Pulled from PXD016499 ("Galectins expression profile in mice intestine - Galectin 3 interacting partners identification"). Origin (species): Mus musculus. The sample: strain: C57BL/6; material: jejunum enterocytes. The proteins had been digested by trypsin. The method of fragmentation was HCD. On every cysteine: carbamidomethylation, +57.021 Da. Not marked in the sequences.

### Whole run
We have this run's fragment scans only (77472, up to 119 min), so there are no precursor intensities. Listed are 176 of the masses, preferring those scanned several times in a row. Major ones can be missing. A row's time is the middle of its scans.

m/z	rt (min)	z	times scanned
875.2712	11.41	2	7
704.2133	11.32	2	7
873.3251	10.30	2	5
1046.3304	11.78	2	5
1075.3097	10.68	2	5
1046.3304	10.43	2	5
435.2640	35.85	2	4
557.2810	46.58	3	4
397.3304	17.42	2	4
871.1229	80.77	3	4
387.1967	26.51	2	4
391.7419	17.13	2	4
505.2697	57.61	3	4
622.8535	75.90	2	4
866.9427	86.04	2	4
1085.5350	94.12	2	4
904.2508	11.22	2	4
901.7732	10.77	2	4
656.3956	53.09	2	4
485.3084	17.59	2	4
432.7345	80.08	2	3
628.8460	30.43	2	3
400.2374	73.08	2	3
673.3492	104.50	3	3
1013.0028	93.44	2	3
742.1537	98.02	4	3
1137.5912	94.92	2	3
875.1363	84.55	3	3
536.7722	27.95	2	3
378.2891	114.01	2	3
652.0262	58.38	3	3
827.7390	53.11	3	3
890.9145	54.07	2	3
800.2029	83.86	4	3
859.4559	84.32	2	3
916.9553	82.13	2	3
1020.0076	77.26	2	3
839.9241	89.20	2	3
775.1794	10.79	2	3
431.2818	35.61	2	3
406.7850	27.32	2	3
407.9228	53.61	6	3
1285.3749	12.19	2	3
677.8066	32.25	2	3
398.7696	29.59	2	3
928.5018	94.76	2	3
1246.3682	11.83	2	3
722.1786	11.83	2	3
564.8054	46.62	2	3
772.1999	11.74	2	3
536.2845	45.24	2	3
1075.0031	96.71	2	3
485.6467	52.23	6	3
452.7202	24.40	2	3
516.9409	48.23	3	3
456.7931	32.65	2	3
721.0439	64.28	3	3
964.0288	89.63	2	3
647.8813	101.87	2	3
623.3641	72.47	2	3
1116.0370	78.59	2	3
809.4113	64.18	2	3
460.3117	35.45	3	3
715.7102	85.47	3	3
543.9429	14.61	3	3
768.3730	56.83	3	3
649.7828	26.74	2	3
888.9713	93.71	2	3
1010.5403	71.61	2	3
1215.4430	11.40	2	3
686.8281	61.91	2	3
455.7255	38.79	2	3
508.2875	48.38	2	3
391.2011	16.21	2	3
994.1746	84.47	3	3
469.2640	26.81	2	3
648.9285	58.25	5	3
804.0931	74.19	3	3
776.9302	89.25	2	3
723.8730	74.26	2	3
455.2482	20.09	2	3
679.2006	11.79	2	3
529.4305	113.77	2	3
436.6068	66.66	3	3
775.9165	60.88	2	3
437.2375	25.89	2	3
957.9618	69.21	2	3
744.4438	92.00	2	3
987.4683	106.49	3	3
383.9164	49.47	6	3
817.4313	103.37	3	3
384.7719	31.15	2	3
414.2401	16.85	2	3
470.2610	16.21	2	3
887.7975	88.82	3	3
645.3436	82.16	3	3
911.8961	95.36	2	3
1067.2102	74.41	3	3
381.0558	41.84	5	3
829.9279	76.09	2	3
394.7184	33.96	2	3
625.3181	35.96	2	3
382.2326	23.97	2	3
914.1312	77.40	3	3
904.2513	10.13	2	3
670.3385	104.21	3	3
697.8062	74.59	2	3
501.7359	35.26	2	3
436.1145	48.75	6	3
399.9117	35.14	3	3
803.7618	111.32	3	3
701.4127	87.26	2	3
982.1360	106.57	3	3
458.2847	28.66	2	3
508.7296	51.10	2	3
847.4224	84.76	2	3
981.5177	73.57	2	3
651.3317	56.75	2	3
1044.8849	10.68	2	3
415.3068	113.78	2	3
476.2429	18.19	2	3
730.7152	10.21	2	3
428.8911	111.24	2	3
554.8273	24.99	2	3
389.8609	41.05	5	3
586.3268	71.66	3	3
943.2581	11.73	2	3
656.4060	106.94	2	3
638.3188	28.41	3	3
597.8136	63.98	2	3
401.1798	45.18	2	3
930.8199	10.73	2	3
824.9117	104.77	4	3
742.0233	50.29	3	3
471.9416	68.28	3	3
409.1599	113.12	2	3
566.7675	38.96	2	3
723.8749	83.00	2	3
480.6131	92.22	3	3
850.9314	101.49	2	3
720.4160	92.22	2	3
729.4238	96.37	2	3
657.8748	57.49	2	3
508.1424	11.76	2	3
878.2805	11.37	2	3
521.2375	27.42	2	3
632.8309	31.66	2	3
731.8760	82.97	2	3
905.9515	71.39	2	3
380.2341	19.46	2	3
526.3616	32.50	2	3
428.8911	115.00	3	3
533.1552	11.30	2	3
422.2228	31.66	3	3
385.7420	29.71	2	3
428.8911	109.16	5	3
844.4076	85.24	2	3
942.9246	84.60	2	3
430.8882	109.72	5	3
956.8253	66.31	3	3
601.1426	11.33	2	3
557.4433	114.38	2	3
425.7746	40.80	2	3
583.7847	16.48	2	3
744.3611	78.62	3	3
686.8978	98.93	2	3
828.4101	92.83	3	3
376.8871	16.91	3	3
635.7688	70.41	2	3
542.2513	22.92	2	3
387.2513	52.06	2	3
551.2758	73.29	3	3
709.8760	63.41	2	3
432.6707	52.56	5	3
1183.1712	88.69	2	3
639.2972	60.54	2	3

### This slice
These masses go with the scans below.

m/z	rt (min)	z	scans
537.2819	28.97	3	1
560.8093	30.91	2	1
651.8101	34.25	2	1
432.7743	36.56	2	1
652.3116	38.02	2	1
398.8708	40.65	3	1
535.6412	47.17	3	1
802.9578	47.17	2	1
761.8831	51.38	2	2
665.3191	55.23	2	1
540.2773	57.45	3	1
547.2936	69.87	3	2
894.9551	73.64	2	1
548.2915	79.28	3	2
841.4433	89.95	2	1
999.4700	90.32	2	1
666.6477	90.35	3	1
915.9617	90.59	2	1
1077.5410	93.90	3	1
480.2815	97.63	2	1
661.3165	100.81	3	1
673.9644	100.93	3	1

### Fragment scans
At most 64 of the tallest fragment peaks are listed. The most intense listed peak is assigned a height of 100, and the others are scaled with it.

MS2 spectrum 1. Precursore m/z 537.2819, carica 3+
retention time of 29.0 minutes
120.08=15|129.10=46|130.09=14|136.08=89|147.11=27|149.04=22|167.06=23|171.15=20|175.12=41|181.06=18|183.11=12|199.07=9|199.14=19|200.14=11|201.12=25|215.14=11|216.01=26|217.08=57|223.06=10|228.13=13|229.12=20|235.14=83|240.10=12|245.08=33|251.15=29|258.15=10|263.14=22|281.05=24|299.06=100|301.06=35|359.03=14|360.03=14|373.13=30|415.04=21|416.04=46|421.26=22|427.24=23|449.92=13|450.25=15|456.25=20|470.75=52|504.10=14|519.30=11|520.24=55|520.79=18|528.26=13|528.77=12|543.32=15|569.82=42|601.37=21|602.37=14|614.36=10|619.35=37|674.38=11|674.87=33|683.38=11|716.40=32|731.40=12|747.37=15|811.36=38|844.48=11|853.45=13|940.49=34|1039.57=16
Proposed peptides:
  DEQVVVSHDANLKR [99%]
Peaks accounted for: a2 217.08; y8(2+) 470.75; y10(2+) 569.82; y1 175.12; y11(2+) 619.35; y8 940.49; y12-NH3(2+) 674.87; b2 245.08; y6 716.40; b3 373.13; y7(2+) 427.24; y5 601.37; int. EQVV 456.25; y9 1039.57; y7 853.45; y12-H2O(2+) 674.38; y3-NH3(2+) 200.14; y12(2+) 683.38

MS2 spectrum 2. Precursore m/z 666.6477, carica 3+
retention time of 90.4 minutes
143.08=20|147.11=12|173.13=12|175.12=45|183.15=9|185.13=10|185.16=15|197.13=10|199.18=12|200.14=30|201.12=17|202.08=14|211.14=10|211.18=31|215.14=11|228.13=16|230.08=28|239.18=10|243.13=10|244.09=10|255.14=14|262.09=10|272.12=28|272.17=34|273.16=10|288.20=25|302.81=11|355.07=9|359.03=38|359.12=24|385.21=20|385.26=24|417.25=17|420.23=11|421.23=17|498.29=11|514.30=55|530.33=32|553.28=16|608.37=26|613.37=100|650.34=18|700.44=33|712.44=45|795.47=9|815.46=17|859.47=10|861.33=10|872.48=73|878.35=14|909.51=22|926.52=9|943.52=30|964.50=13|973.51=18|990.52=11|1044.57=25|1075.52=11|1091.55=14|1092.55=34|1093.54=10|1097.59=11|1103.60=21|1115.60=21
Proposed peptides:
  NDEYENLFNM(ox)VVEIPR [99%]
Peaks accounted for: y5 613.37; y4 514.30; y6 712.44; y1 175.12; y2 272.17; b2 230.08; b3 359.12; y3 385.26; y8-CH4SO 909.51; y8 973.51; y7-H2O(2+) 421.23; a2 202.08; b7 878.35; y2-NH3 255.14; y7 859.47; b7-NH3 861.33

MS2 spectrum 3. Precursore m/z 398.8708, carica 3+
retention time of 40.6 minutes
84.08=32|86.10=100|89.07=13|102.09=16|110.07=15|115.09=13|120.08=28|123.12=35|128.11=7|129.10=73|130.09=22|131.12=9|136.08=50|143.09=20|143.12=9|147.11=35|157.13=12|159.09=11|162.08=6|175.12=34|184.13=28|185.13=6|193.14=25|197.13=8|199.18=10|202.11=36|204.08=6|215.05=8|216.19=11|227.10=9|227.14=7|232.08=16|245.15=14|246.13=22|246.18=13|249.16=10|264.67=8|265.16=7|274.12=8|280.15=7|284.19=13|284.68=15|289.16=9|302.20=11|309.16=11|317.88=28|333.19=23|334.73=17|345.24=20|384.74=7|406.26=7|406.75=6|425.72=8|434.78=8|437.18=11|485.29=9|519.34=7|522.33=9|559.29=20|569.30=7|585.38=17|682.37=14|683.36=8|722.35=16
Proposed peptides:
  ACIKYPEWK [99%]
Peaks accounted for: imm L/I 86.10; y1-H2O 129.10; imm Y 136.08; y1 147.11; imm K-NH3 84.08; y2 333.19; y1-NH3 130.09; y4 559.29; b2 232.08; y5 722.35; imm W 159.09; y6(2+) 425.72; y4(2+) 280.15; a2 204.08

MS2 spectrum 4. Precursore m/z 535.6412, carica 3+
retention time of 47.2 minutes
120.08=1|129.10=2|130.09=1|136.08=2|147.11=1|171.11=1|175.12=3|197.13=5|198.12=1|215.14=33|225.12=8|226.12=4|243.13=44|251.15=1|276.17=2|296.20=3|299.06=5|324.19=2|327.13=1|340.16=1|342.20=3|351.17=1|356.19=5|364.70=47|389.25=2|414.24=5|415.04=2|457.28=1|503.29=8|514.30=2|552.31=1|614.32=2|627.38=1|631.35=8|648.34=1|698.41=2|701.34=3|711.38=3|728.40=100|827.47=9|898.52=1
Proposed peptides:
  QSGAIIHTVALGPAAAK [90%]
Peaks accounted for: y1-H2O 129.10; y6 514.30; y8 698.41; y1 147.11; y1-NH3 130.09; b4-NH3 327.13; y5 457.28; y7 627.38; b6-H2O 552.31
Probable second peptide in the scan: ELVPQNLTR/2 at m/z 535.30, with y1 175.12; b2 243.13; y2 276.17; b3 342.20; y3 389.25; y4 503.29; y5 631.35; y6 728.40; y7 827.47

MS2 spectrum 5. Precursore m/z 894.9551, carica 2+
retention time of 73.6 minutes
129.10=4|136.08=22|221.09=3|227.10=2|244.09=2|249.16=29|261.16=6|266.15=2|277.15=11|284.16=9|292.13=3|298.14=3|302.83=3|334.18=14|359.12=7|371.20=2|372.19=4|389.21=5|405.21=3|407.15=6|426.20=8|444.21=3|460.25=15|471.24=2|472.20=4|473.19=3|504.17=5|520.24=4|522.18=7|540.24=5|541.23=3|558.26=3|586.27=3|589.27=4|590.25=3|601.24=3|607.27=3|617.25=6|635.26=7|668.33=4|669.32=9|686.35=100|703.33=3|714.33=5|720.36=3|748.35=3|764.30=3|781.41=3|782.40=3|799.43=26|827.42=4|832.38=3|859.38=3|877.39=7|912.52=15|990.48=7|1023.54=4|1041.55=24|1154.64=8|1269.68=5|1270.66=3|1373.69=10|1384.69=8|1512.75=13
Proposed peptides:
  IYGADDIELLPEAQNK [99%]
Peaks accounted for: y6 686.35; a2 249.16; y7 799.43; y9 1041.55; imm Y 136.08; y8 912.52; y4 460.25; b3 334.18; y14 1512.75; b2 277.15; y6-NH3 669.32; y12 1384.69; y10 1154.64; int. PEAQ 426.20; b8 877.39; b6 635.26; int. GADD 359.12; b9 990.48; y2 261.16; int. YGAD 407.15; b6-H2O 617.25; y3 389.21; int. PEAQN 540.24; y6-H2O 668.33; y3-NH3 372.19; y9-H2O 1023.54; y1-H2O 129.10; b5 520.24; int. PEA 298.14; int. YG 221.09; int. YGA 292.13; a7 720.36; a6 607.27; b7 748.35; y7-NH3 782.40; b8-H2O 859.38; int. DDIE 473.19; y7-H2O 781.41; b4 405.21; int. DIEL 471.24; int. GAD 244.09; y3-H2O 371.20; int. PE 227.10

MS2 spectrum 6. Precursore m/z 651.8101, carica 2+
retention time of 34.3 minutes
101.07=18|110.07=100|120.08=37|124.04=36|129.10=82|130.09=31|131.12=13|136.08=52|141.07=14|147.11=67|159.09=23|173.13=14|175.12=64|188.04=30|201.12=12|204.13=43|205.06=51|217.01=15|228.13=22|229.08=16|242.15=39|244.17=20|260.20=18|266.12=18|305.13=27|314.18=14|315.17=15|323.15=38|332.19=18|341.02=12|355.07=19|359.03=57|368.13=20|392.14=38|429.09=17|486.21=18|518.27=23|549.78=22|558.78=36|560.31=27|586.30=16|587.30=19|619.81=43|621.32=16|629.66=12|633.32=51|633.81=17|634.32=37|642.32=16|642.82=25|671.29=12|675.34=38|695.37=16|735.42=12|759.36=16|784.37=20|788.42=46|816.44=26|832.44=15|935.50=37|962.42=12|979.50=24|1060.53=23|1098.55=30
Proposed peptides:
  GM(ox)YFLDQKER [99%]
Peaks accounted for: y1 175.12; imm Y 136.08; b2 205.06; y6 788.42; precursor-CH4SO(2+) 619.81; y5 675.34; imm F 120.08; y7 935.50; y8 1098.55; y4 560.31; y8(2+) 549.78; b3 368.13; imm Q 101.07; b2-CH4SO 141.07

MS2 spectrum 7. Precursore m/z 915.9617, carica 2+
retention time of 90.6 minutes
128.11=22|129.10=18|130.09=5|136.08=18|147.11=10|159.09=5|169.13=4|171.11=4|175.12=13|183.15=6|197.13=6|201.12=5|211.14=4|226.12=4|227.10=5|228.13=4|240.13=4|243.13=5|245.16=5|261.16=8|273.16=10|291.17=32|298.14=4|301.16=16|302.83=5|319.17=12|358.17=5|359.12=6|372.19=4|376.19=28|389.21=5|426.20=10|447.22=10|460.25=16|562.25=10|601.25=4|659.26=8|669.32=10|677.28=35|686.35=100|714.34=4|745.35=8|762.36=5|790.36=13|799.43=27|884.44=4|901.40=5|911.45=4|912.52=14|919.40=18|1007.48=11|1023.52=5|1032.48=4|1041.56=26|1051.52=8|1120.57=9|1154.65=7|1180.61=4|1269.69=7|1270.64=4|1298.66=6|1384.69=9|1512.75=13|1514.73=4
Against scan 5, this peptide measures about 42.01 Da heavier. Recurring here: that scan's y4, y6, y7, y8, y9, y10, y12 and y14. Moved by the same mass: that scan's b2 to 319.17, b3 to 376.19, b4 to 447.22, b5 to 562.25, b6 to 677.28.
Proposed peptides:
  (ac)-IYGADDIELLPEAQNK [85%]
Peaks accounted for: y6 686.35; b6 677.28; a2 291.17; b3 376.19; y7 799.43; y9 1041.56; a1 128.11; imm Y 136.08; y1-H2O 129.10; b8 919.40; b2-H2O 301.16; y4 460.25; y8 912.52; y14 1512.75; b7 790.36; b2 319.17; int. PEAQ 426.20; y1 147.11; b5 562.25; b4 447.22; y6-NH3 669.32; y12 1384.69; y2 261.16; b6-H2O 659.26; y10 1154.65; int. GADD 359.12; int. LP-CO 183.15; int. PE 227.10; b8-H2O 901.40; y3 389.21; y1-NH3 130.09; a7 762.36; int. IE 243.13; int. PEA 298.14; y3-NH3 372.19; b9 1032.48; int. LP 211.14

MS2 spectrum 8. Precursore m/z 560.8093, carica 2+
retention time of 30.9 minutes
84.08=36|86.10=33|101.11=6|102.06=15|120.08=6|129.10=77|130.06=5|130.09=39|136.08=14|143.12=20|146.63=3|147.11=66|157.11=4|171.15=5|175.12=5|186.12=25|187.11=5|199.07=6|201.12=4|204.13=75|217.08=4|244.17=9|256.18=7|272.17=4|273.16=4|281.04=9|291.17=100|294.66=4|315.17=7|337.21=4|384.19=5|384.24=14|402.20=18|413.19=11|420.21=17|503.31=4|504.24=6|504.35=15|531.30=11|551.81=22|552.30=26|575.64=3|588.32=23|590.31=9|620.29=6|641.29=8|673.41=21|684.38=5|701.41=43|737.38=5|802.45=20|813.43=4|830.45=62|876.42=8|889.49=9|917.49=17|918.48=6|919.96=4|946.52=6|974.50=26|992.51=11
Proposed peptides:
  RVQFGIESGK [99%]
Peaks accounted for: y3 291.17; y1-H2O 129.10; y2 204.13; y1 147.11; b7 830.45; b6 701.41; y1-NH3 130.09; imm K-NH3 84.08; imm L/I 86.10; b9 974.50; precursor-NH3(2+) 552.30; y2-H2O 186.12; b5 588.32; precursor-H2O(2+) 551.81; a6 673.41; a7 802.45; y4-H2O 402.20; b8 917.49; y4 420.21; imm E 102.06; b3 384.24; b4 531.30; a8 889.49; y6 590.31; b2 256.18; imm F 120.08; imm K 101.11; int. ES-H2O 199.07; y7 737.38; b6-NH3 684.38; y2-NH3 187.11; y3-H2O 273.16; b5(2+) 294.66; a4 503.31; b7-NH3 813.43; int. ES 217.08

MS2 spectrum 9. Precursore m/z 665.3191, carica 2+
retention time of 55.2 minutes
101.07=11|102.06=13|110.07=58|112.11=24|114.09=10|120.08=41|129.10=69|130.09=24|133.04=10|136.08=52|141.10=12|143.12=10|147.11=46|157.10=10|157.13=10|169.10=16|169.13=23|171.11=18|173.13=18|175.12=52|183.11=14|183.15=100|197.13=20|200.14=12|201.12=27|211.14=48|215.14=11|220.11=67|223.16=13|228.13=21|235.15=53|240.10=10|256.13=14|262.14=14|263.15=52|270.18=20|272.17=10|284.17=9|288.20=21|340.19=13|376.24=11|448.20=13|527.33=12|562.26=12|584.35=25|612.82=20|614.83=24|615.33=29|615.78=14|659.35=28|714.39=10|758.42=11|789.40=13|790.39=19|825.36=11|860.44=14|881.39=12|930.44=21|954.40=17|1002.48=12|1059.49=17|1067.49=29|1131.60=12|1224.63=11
Proposed peptides:
  (+26)-VHIEFTEGEDK [65%]
Peaks accounted for: y1-H2O 129.10; imm H 110.07; a2 235.15; b2 263.15; y1 147.11; imm F 120.08; y9 1067.49; y1-NH3 130.09; y8 954.40; y2 262.14; y4 448.20; imm E 102.06; b3 376.24; y7 825.36

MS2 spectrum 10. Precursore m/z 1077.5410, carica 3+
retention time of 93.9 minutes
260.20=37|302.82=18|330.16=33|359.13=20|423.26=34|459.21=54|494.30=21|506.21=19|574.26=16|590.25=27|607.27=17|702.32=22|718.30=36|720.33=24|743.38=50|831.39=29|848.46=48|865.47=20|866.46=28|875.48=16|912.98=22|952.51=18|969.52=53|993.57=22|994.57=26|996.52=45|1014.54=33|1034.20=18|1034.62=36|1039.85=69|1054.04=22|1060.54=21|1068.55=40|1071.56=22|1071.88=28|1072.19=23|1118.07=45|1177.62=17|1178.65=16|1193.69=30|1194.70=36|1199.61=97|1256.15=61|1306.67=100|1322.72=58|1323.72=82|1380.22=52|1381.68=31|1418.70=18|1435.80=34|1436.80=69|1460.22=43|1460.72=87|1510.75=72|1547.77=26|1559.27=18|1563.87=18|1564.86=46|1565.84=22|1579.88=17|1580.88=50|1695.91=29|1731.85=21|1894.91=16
Proposed peptides:
  IPTCFTLYQDEITEREAEPYYLLLPR [90%]
Peaks accounted for: y21(2+) 1306.67; y19(2+) 1199.61; y23(2+) 13C 1460.72; y24(2+) 1510.75; y25(3+) 1039.85; y20(2+) 1256.15; int. DEIT 459.21; y22(2+) 1380.22; y18(2+) 1118.07; y16(2+) 996.52; y23(2+) 1460.22; y8 1034.62; y14-H2O(2+) 866.46; precursor-NH3(3+) 1071.88; y17(2+) 1054.04; int. PTCF 506.21; y25(2+) 1559.27

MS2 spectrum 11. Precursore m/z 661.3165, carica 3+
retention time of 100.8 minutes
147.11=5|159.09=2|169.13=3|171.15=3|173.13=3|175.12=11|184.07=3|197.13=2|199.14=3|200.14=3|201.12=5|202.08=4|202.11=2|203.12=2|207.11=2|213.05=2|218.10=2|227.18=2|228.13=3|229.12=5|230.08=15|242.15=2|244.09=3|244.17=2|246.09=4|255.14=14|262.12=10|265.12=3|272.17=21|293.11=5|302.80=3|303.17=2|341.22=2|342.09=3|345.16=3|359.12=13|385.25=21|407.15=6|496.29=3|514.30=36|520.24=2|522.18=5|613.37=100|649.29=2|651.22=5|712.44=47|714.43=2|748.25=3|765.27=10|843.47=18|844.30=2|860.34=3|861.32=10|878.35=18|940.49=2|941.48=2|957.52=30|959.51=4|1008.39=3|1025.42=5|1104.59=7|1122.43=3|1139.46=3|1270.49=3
Compared with scan 2, this peptide measures about 15.99 Da lighter. The peaks in common include that scan's b3, b7, y1, y2, y3, y4, y5 and y6. Moved by the same mass: that scan's y7 to 843.47, y8 to 957.52.
Proposed peptides:
  NDEYENLFNMVVEIPR [99%]
Peaks accounted for: y5 613.37; y6 712.44; y4 514.30; y8 957.52; y2 272.17; y3 385.25; y7 843.47; b7 878.35; b2 230.08; y2-NH3 255.14; b3 359.12; y1 175.12; b7-NH3 861.32; int. FN 262.12; b6 765.27; y9 1104.59; int. YEN 407.15; int. VE 229.12; b8 1025.42; b4 522.18; b5 651.22; int. VE-CO 201.12; int. EY 293.11; a2 202.08; int. NM 246.09; int. NL 228.13; b10 1270.49; b8-NH3 1008.39; int. VV-CO 171.15; b9-NH3 1122.43; b3-NH3 342.09; int. VV 199.14; b7-H2O 860.34; b6-NH3 748.25; y4-H2O 496.29; int. EN 244.09; int. NMV 345.16; int. NL-CO 200.14; b9 1139.46; int. EY-CO 265.12; y8-NH3 940.49; int. YENL 520.24; b2-NH3 213.05; int. NM-CO 218.10

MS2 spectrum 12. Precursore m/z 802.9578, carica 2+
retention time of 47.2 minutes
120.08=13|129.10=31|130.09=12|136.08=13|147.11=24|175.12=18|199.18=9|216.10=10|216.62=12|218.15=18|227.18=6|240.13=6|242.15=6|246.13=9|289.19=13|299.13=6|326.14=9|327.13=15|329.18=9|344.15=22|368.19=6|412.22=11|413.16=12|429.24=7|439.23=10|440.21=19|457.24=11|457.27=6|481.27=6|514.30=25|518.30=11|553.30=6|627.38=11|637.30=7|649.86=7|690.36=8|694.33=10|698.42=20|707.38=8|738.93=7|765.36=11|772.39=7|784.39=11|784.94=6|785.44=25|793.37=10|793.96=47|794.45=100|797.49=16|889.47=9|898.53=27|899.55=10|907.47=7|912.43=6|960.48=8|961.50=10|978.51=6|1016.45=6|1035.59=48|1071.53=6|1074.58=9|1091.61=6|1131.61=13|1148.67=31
Same neutral mass as scan 4, in a different charge state and at about the same time. Recurring here: that scan's y1, y5, y6, y7 and y8.
Proposed peptides:
  QSGAIIHTVALGPAAAK [99%]
Peaks accounted for: precursor-NH3(2+) 794.45; y11 1035.59; y1-H2O 129.10; y12 1148.67; y10 898.53; y6 514.30; y1 147.11; b4 344.15; y8 698.42; b5-NH3 440.21; y2 218.15; y9 797.49; b4-NH3 327.13; y3 289.19; b12-NH3 1131.61; y1-NH3 130.09; y7 627.38; y11(2+) 518.30; b5 457.24; b2 216.10; b5-H2O 439.23; int. II-CO 199.18; b11-NH3 1074.58; b4-H2O 326.14; int. SGAI 329.18; b7 707.38; b7-NH3 690.36; b14-H2O(2+) 649.86; a5 429.24; y16(2+) 738.93; int. GAI 242.15; b6-NH3 553.30; y5 457.27; int. II 227.18; int. PAA 240.13; b11 1091.61

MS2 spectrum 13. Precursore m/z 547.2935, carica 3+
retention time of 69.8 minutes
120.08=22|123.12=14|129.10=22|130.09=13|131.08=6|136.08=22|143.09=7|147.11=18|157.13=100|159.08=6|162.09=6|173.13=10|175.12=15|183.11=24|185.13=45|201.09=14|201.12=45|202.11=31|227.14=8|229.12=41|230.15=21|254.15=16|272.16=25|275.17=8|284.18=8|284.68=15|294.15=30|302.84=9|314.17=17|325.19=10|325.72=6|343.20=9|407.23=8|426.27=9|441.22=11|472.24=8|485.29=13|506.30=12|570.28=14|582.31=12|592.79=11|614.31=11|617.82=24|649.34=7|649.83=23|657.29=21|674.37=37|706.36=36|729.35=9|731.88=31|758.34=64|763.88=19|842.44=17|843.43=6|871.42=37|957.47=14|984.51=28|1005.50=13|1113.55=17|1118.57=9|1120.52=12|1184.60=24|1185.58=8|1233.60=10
Proposed peptides:
  ALSAIAELLTSEHER [99%]
Peaks accounted for: a2 157.13; y6 758.34; b2 185.13; y7 871.42; y8 984.51; b3 272.16; y10 1184.60; y5 657.29; y9 1113.55; int. IAE 314.17; b3-H2O 254.15; y1 175.12; y3 441.22; y10(2+) 592.79; b4-H2O 325.19; b4 343.20; y11(2+) 649.34

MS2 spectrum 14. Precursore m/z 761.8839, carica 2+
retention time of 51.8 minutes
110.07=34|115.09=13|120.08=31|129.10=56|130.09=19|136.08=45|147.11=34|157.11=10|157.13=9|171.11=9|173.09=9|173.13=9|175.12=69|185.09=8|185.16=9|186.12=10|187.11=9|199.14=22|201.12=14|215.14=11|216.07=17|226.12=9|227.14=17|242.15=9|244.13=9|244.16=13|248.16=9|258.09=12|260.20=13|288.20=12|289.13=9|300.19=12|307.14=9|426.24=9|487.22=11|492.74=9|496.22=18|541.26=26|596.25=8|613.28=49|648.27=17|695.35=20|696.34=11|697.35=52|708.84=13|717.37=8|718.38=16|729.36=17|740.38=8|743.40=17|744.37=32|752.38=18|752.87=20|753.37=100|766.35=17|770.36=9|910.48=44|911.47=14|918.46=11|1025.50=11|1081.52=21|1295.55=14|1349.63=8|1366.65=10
Proposed peptides:
  RGHFDYQSLLMR [90%]
Peaks accounted for: precursor-NH3(2+) 753.37; y1 175.12; b5 613.28; imm Y 136.08; y7 910.48; imm H 110.07; imm F 120.08; precursor-H2O(2+) 752.87; b8(2+) 496.22; b8-H2O(2+) 487.22; y8 1025.50; y11 1366.65; y1-H2O 157.11; y2-NH3 289.13; y11-NH3 1349.63; b5-NH3 596.25

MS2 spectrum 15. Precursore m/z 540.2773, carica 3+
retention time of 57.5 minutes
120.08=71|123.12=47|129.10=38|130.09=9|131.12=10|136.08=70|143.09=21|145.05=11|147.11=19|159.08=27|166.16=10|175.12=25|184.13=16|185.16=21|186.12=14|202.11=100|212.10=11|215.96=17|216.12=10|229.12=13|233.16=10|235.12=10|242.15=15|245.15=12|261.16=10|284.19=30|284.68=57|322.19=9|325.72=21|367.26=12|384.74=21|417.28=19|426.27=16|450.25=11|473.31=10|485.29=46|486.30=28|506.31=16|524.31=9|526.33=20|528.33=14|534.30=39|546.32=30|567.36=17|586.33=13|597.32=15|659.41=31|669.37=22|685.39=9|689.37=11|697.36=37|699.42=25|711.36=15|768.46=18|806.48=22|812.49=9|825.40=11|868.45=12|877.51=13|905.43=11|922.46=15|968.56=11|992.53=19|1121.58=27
Proposed peptides:
  RYTLYPNNFQFR [99%]
Peaks accounted for: b3-H2O(2+) 202.11; imm F 120.08; imm Y 136.08; b4 534.30; b5 697.36; y1 175.12; a5 669.37; a4 506.31; y7 922.46; y5 711.36; y4 597.32; y6 825.40; y7-NH3 905.43; y3 450.25; y2 322.19

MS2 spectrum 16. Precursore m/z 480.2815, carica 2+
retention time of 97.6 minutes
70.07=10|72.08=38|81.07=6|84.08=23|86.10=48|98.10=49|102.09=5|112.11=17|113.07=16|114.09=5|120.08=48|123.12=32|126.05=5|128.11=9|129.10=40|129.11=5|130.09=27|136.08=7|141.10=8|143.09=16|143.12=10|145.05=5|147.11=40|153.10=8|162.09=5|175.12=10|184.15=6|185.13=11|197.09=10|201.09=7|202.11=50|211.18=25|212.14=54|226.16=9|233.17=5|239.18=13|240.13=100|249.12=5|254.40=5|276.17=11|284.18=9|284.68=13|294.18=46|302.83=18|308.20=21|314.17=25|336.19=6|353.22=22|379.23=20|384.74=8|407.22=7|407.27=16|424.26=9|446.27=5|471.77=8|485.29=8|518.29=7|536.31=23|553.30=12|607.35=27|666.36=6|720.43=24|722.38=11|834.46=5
Proposed peptides:
  (+26)-VNLAELFK [90%]
Peaks accounted for: b2 240.13; a2 212.14; a1 98.10; imm F 120.08; imm L/I 86.10; y2 294.18; y1 147.11; y1-H2O 129.10; imm V 72.08; y1-NH3 130.09; y5 607.35; int. LAE 314.17; y6 720.43; imm K-NH3 84.08; y4 536.31; b3 353.22; y3 407.27; b5 553.30; int. LA 185.13; y2-H2O 276.17; b4 424.26; precursor-NH3(2+) 471.77; y4-H2O 518.29; int. AE 201.09; b3-NH3 336.19

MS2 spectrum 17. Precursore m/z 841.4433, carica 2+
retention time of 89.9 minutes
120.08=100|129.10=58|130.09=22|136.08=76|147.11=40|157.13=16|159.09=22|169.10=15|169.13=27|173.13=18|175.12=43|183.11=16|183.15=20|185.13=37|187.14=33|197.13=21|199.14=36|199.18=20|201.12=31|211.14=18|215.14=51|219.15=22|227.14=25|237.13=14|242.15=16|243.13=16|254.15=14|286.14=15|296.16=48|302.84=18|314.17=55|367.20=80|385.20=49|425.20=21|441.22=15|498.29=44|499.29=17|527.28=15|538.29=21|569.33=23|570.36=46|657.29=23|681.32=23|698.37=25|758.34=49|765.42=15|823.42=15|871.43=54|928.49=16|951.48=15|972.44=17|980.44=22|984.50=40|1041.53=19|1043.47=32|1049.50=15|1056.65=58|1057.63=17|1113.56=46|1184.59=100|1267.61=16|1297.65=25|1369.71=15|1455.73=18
Against scan 13, the neutral mass is about 42.01 Da heavier. Recurring here: scan 13's y1, y3, y5, y6, y7, y8, y9 and y10. Moved by the same mass: that scan's b2 to 227.14, b3 to 314.17, b4 to 385.20.
Proposed peptides:
  (ac)-ALSAIAELLTSEHER [90%]
Peaks accounted for: y10 1184.59; b4-H2O 367.20; b3 314.17; y7 871.43; int. LT 215.14; y6 758.34; b4 385.20; b3-H2O 296.16; y9 1113.56; b5 498.29; y1 175.12; y8 984.50; int. AI 185.13; a2 199.14; int. LT-CO 187.14; int. LS 201.12; y11 1297.65; b2 227.14; b7 698.37; b6 569.33; y5 657.29; int. LT-H2O 197.13; int. LS-CO 173.13; y13 1455.73; int. AI-CO 157.13; int. LS-H2O 183.11; int. EL 243.13; y3 441.22

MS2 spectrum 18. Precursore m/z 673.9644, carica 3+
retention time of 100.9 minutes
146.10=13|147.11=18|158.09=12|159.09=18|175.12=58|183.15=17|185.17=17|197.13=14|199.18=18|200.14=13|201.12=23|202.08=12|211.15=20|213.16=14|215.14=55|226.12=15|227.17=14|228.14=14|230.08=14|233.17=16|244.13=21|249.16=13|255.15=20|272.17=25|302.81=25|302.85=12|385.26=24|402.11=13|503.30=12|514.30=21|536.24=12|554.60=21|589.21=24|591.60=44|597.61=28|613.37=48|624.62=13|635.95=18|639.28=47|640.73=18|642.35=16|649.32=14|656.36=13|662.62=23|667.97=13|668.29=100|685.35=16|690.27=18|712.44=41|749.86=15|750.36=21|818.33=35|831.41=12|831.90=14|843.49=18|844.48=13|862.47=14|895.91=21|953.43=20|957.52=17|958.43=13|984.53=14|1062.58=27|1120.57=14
Compared with scan 11, this peptide measures about 37.94 Da heavier. The peaks in common include scan 11's y1, y2, y3, y4, y5, y6, y7 and y8.
Proposed peptides:
  NDEYENLFNMVVEIPR with a calcium ion in place of two protons (+37.947 Da); the site is not settled [90%]
Peaks accounted for: precursor-NH3(3+) 668.29; y1 175.12; y5 613.37; y6 712.44; y14(3+) 597.61; y2 272.17; y3 385.26; y14(2+) 895.91; y4 514.30; y12(2+) 13C 750.36; y13(3+) 554.60; y2-NH3 255.15; y15(2+) 953.43; y15(3+) 635.95; y7 843.49; y8 957.52; y12(2+) 749.86; b2 230.08; precursor-H2O(3+) 667.97; y1-NH3 158.09; a2 202.08

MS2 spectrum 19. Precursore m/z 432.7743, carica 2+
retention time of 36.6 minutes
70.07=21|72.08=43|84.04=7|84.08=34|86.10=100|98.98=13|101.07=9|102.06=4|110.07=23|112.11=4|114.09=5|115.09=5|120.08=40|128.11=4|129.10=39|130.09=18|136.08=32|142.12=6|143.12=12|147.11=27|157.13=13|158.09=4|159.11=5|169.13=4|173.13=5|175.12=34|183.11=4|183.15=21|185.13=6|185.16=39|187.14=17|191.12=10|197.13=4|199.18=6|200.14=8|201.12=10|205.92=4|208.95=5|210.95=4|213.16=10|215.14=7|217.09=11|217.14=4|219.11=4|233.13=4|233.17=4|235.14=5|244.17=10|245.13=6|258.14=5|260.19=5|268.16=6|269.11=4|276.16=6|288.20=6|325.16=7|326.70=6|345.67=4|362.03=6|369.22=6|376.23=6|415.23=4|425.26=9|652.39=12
Proposed peptides:
  LVNLHLR [95%]
Peaks accounted for: imm L/I 86.10; imm V 72.08; a2 185.16; y1 175.12; imm H 110.07; y5 652.39; b2 213.16; y3 425.26; y6(2+) 376.23; y5(2+) 326.70; y2 288.20; y1-NH3 158.09

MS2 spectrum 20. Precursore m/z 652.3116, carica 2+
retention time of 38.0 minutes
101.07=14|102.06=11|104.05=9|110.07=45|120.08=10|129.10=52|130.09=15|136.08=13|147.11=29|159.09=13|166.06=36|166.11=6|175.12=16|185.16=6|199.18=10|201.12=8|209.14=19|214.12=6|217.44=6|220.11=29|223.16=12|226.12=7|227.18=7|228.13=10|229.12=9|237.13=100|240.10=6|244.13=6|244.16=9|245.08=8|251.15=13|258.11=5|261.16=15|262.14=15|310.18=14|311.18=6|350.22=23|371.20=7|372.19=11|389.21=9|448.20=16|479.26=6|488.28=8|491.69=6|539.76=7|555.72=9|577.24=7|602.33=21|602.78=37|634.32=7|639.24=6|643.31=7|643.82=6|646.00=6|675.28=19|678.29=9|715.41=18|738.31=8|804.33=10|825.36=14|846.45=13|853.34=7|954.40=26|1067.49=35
Proposed peptides:
  VHIEFTEGEDK [99%]
Peaks accounted for: b2 237.13; y1-H2O 129.10; imm H 110.07; y10(2+) 602.78; y9 1067.49; y1 147.11; y8 954.40; b3 350.22; a2 209.14; y4 448.20; y2 262.14; y1-NH3 130.09; y7 825.36; int. HI 251.15; int. HI-CO 223.16; imm E 102.06; imm F 120.08; y6 678.29; int. ED 245.08; precursor-H2O(2+) 643.31; y5 577.24; b4 479.26; y2-H2O 244.13
Probable second peptide in the scan: M(ox)SM(ox)KEVDEQMLNVQNK/3 at m/z 652.63, with y2 261.16; y3 389.21; y4 488.28; y5 602.33; b5 639.24; y6 715.41; b6 738.31; y7 846.45; b7 853.34

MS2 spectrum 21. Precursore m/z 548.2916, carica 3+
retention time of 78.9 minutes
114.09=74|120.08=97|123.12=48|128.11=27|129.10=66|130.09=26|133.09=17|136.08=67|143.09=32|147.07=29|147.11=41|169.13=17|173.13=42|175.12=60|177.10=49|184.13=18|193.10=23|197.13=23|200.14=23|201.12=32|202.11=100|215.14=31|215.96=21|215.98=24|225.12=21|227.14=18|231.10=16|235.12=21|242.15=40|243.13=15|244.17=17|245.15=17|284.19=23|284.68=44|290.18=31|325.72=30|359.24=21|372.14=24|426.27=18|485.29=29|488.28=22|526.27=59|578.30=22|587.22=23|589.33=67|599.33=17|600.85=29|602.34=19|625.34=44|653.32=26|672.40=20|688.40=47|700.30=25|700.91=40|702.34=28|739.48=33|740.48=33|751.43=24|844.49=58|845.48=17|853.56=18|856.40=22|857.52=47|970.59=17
Proposed peptides:
  GPSGGACIVGVVTELAR [99%]
Peaks accounted for: y5 589.33; y1 175.12; y8 844.49; y6 688.40; b8 700.30; b7 587.22; y4 488.28; b10 856.40; y3 359.24

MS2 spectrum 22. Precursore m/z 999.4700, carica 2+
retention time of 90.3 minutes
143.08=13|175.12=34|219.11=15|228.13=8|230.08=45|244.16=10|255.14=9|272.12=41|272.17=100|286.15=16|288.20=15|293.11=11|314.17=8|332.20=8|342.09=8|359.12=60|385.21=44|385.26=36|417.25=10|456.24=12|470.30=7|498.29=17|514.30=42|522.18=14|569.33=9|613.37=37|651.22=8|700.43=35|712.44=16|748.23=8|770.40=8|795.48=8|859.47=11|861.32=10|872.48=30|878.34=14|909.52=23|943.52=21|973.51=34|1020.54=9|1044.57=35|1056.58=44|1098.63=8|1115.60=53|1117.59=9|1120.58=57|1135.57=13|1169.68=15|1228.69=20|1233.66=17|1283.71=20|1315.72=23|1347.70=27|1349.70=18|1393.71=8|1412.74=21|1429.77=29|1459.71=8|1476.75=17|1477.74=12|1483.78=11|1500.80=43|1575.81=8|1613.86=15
Same neutral mass as scan 2, at another charge and at about the same time. The peaks in common include scan 2's y1, y2, y3, y4, y5, y6, y7 and y8.
Proposed peptides:
  NDEYENLFNM(ox)VVEIPR [99%]
Peaks accounted for: y2 272.17; b3 359.12; y9 1120.58; b2 230.08; y9-CH4SO 1056.58; y4 514.30; y5 613.37; y3 385.26; y8 973.51; y1 175.12; y11 1347.70; y8-CH4SO 909.52; y12-CH4SO 1412.74; y11-CH4SO 1283.71; y10 1233.66; y12 1476.75; y6 712.44; b4 522.18; b7 878.34; int. EY 293.11; y7 859.47; b7-NH3 861.32; y2-NH3 255.14; int. NL 228.13; y13-CH4SO 1575.81; b3-NH3 342.09; b6-NH3 748.23; y12-NH3 1459.71; b5 651.22
Probable second peptide in the scan: AAELIANSLATAGDGLIELR/2 at m/z 999.55, with b2 143.08; b3 272.12; y2 288.20; b4 385.21; y3 417.25; b5 498.29; b6 569.33; y6 700.43; b8 770.40; y8 872.48; y9 943.52; y10 1044.57; y11 1115.60; y12 1228.69; y13 1315.72; y14 1429.77; y15 1500.80

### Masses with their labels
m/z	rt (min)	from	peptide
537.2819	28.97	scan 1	DEQVVVSHDANLKR
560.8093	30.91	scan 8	RVQFGIESGK
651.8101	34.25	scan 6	GM(ox)YFLDQKER
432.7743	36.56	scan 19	LVNLHLR
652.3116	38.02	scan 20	VHIEFTEGEDK
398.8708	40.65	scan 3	ACIKYPEWK
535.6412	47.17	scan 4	QSGAIIHTVALGPAAAK
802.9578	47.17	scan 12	QSGAIIHTVALGPAAAK
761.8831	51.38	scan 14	RGHFDYQSLLMR
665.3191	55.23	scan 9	(+26)-VHIEFTEGEDK (uncertain)
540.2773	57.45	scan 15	RYTLYPNNFQFR
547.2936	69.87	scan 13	ALSAIAELLTSEHER
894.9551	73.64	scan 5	IYGADDIELLPEAQNK
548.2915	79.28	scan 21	GPSGGACIVGVVTELAR
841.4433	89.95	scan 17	(ac)-ALSAIAELLTSEHER
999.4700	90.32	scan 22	NDEYENLFNM(ox)VVEIPR
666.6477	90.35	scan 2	NDEYENLFNM(ox)VVEIPR
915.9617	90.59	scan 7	(ac)-IYGADDIELLPEAQNK
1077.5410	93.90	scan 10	IPTCFTLYQDEITEREAEPYYLLLPR
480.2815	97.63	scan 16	(+26)-VNLAELFK
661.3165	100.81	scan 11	NDEYENLFNMVVEIPR
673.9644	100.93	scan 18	NDEYENLFNMVVEIPR and a calcium ion in place of two protons (+37.947 Da), position not fixed by the fragments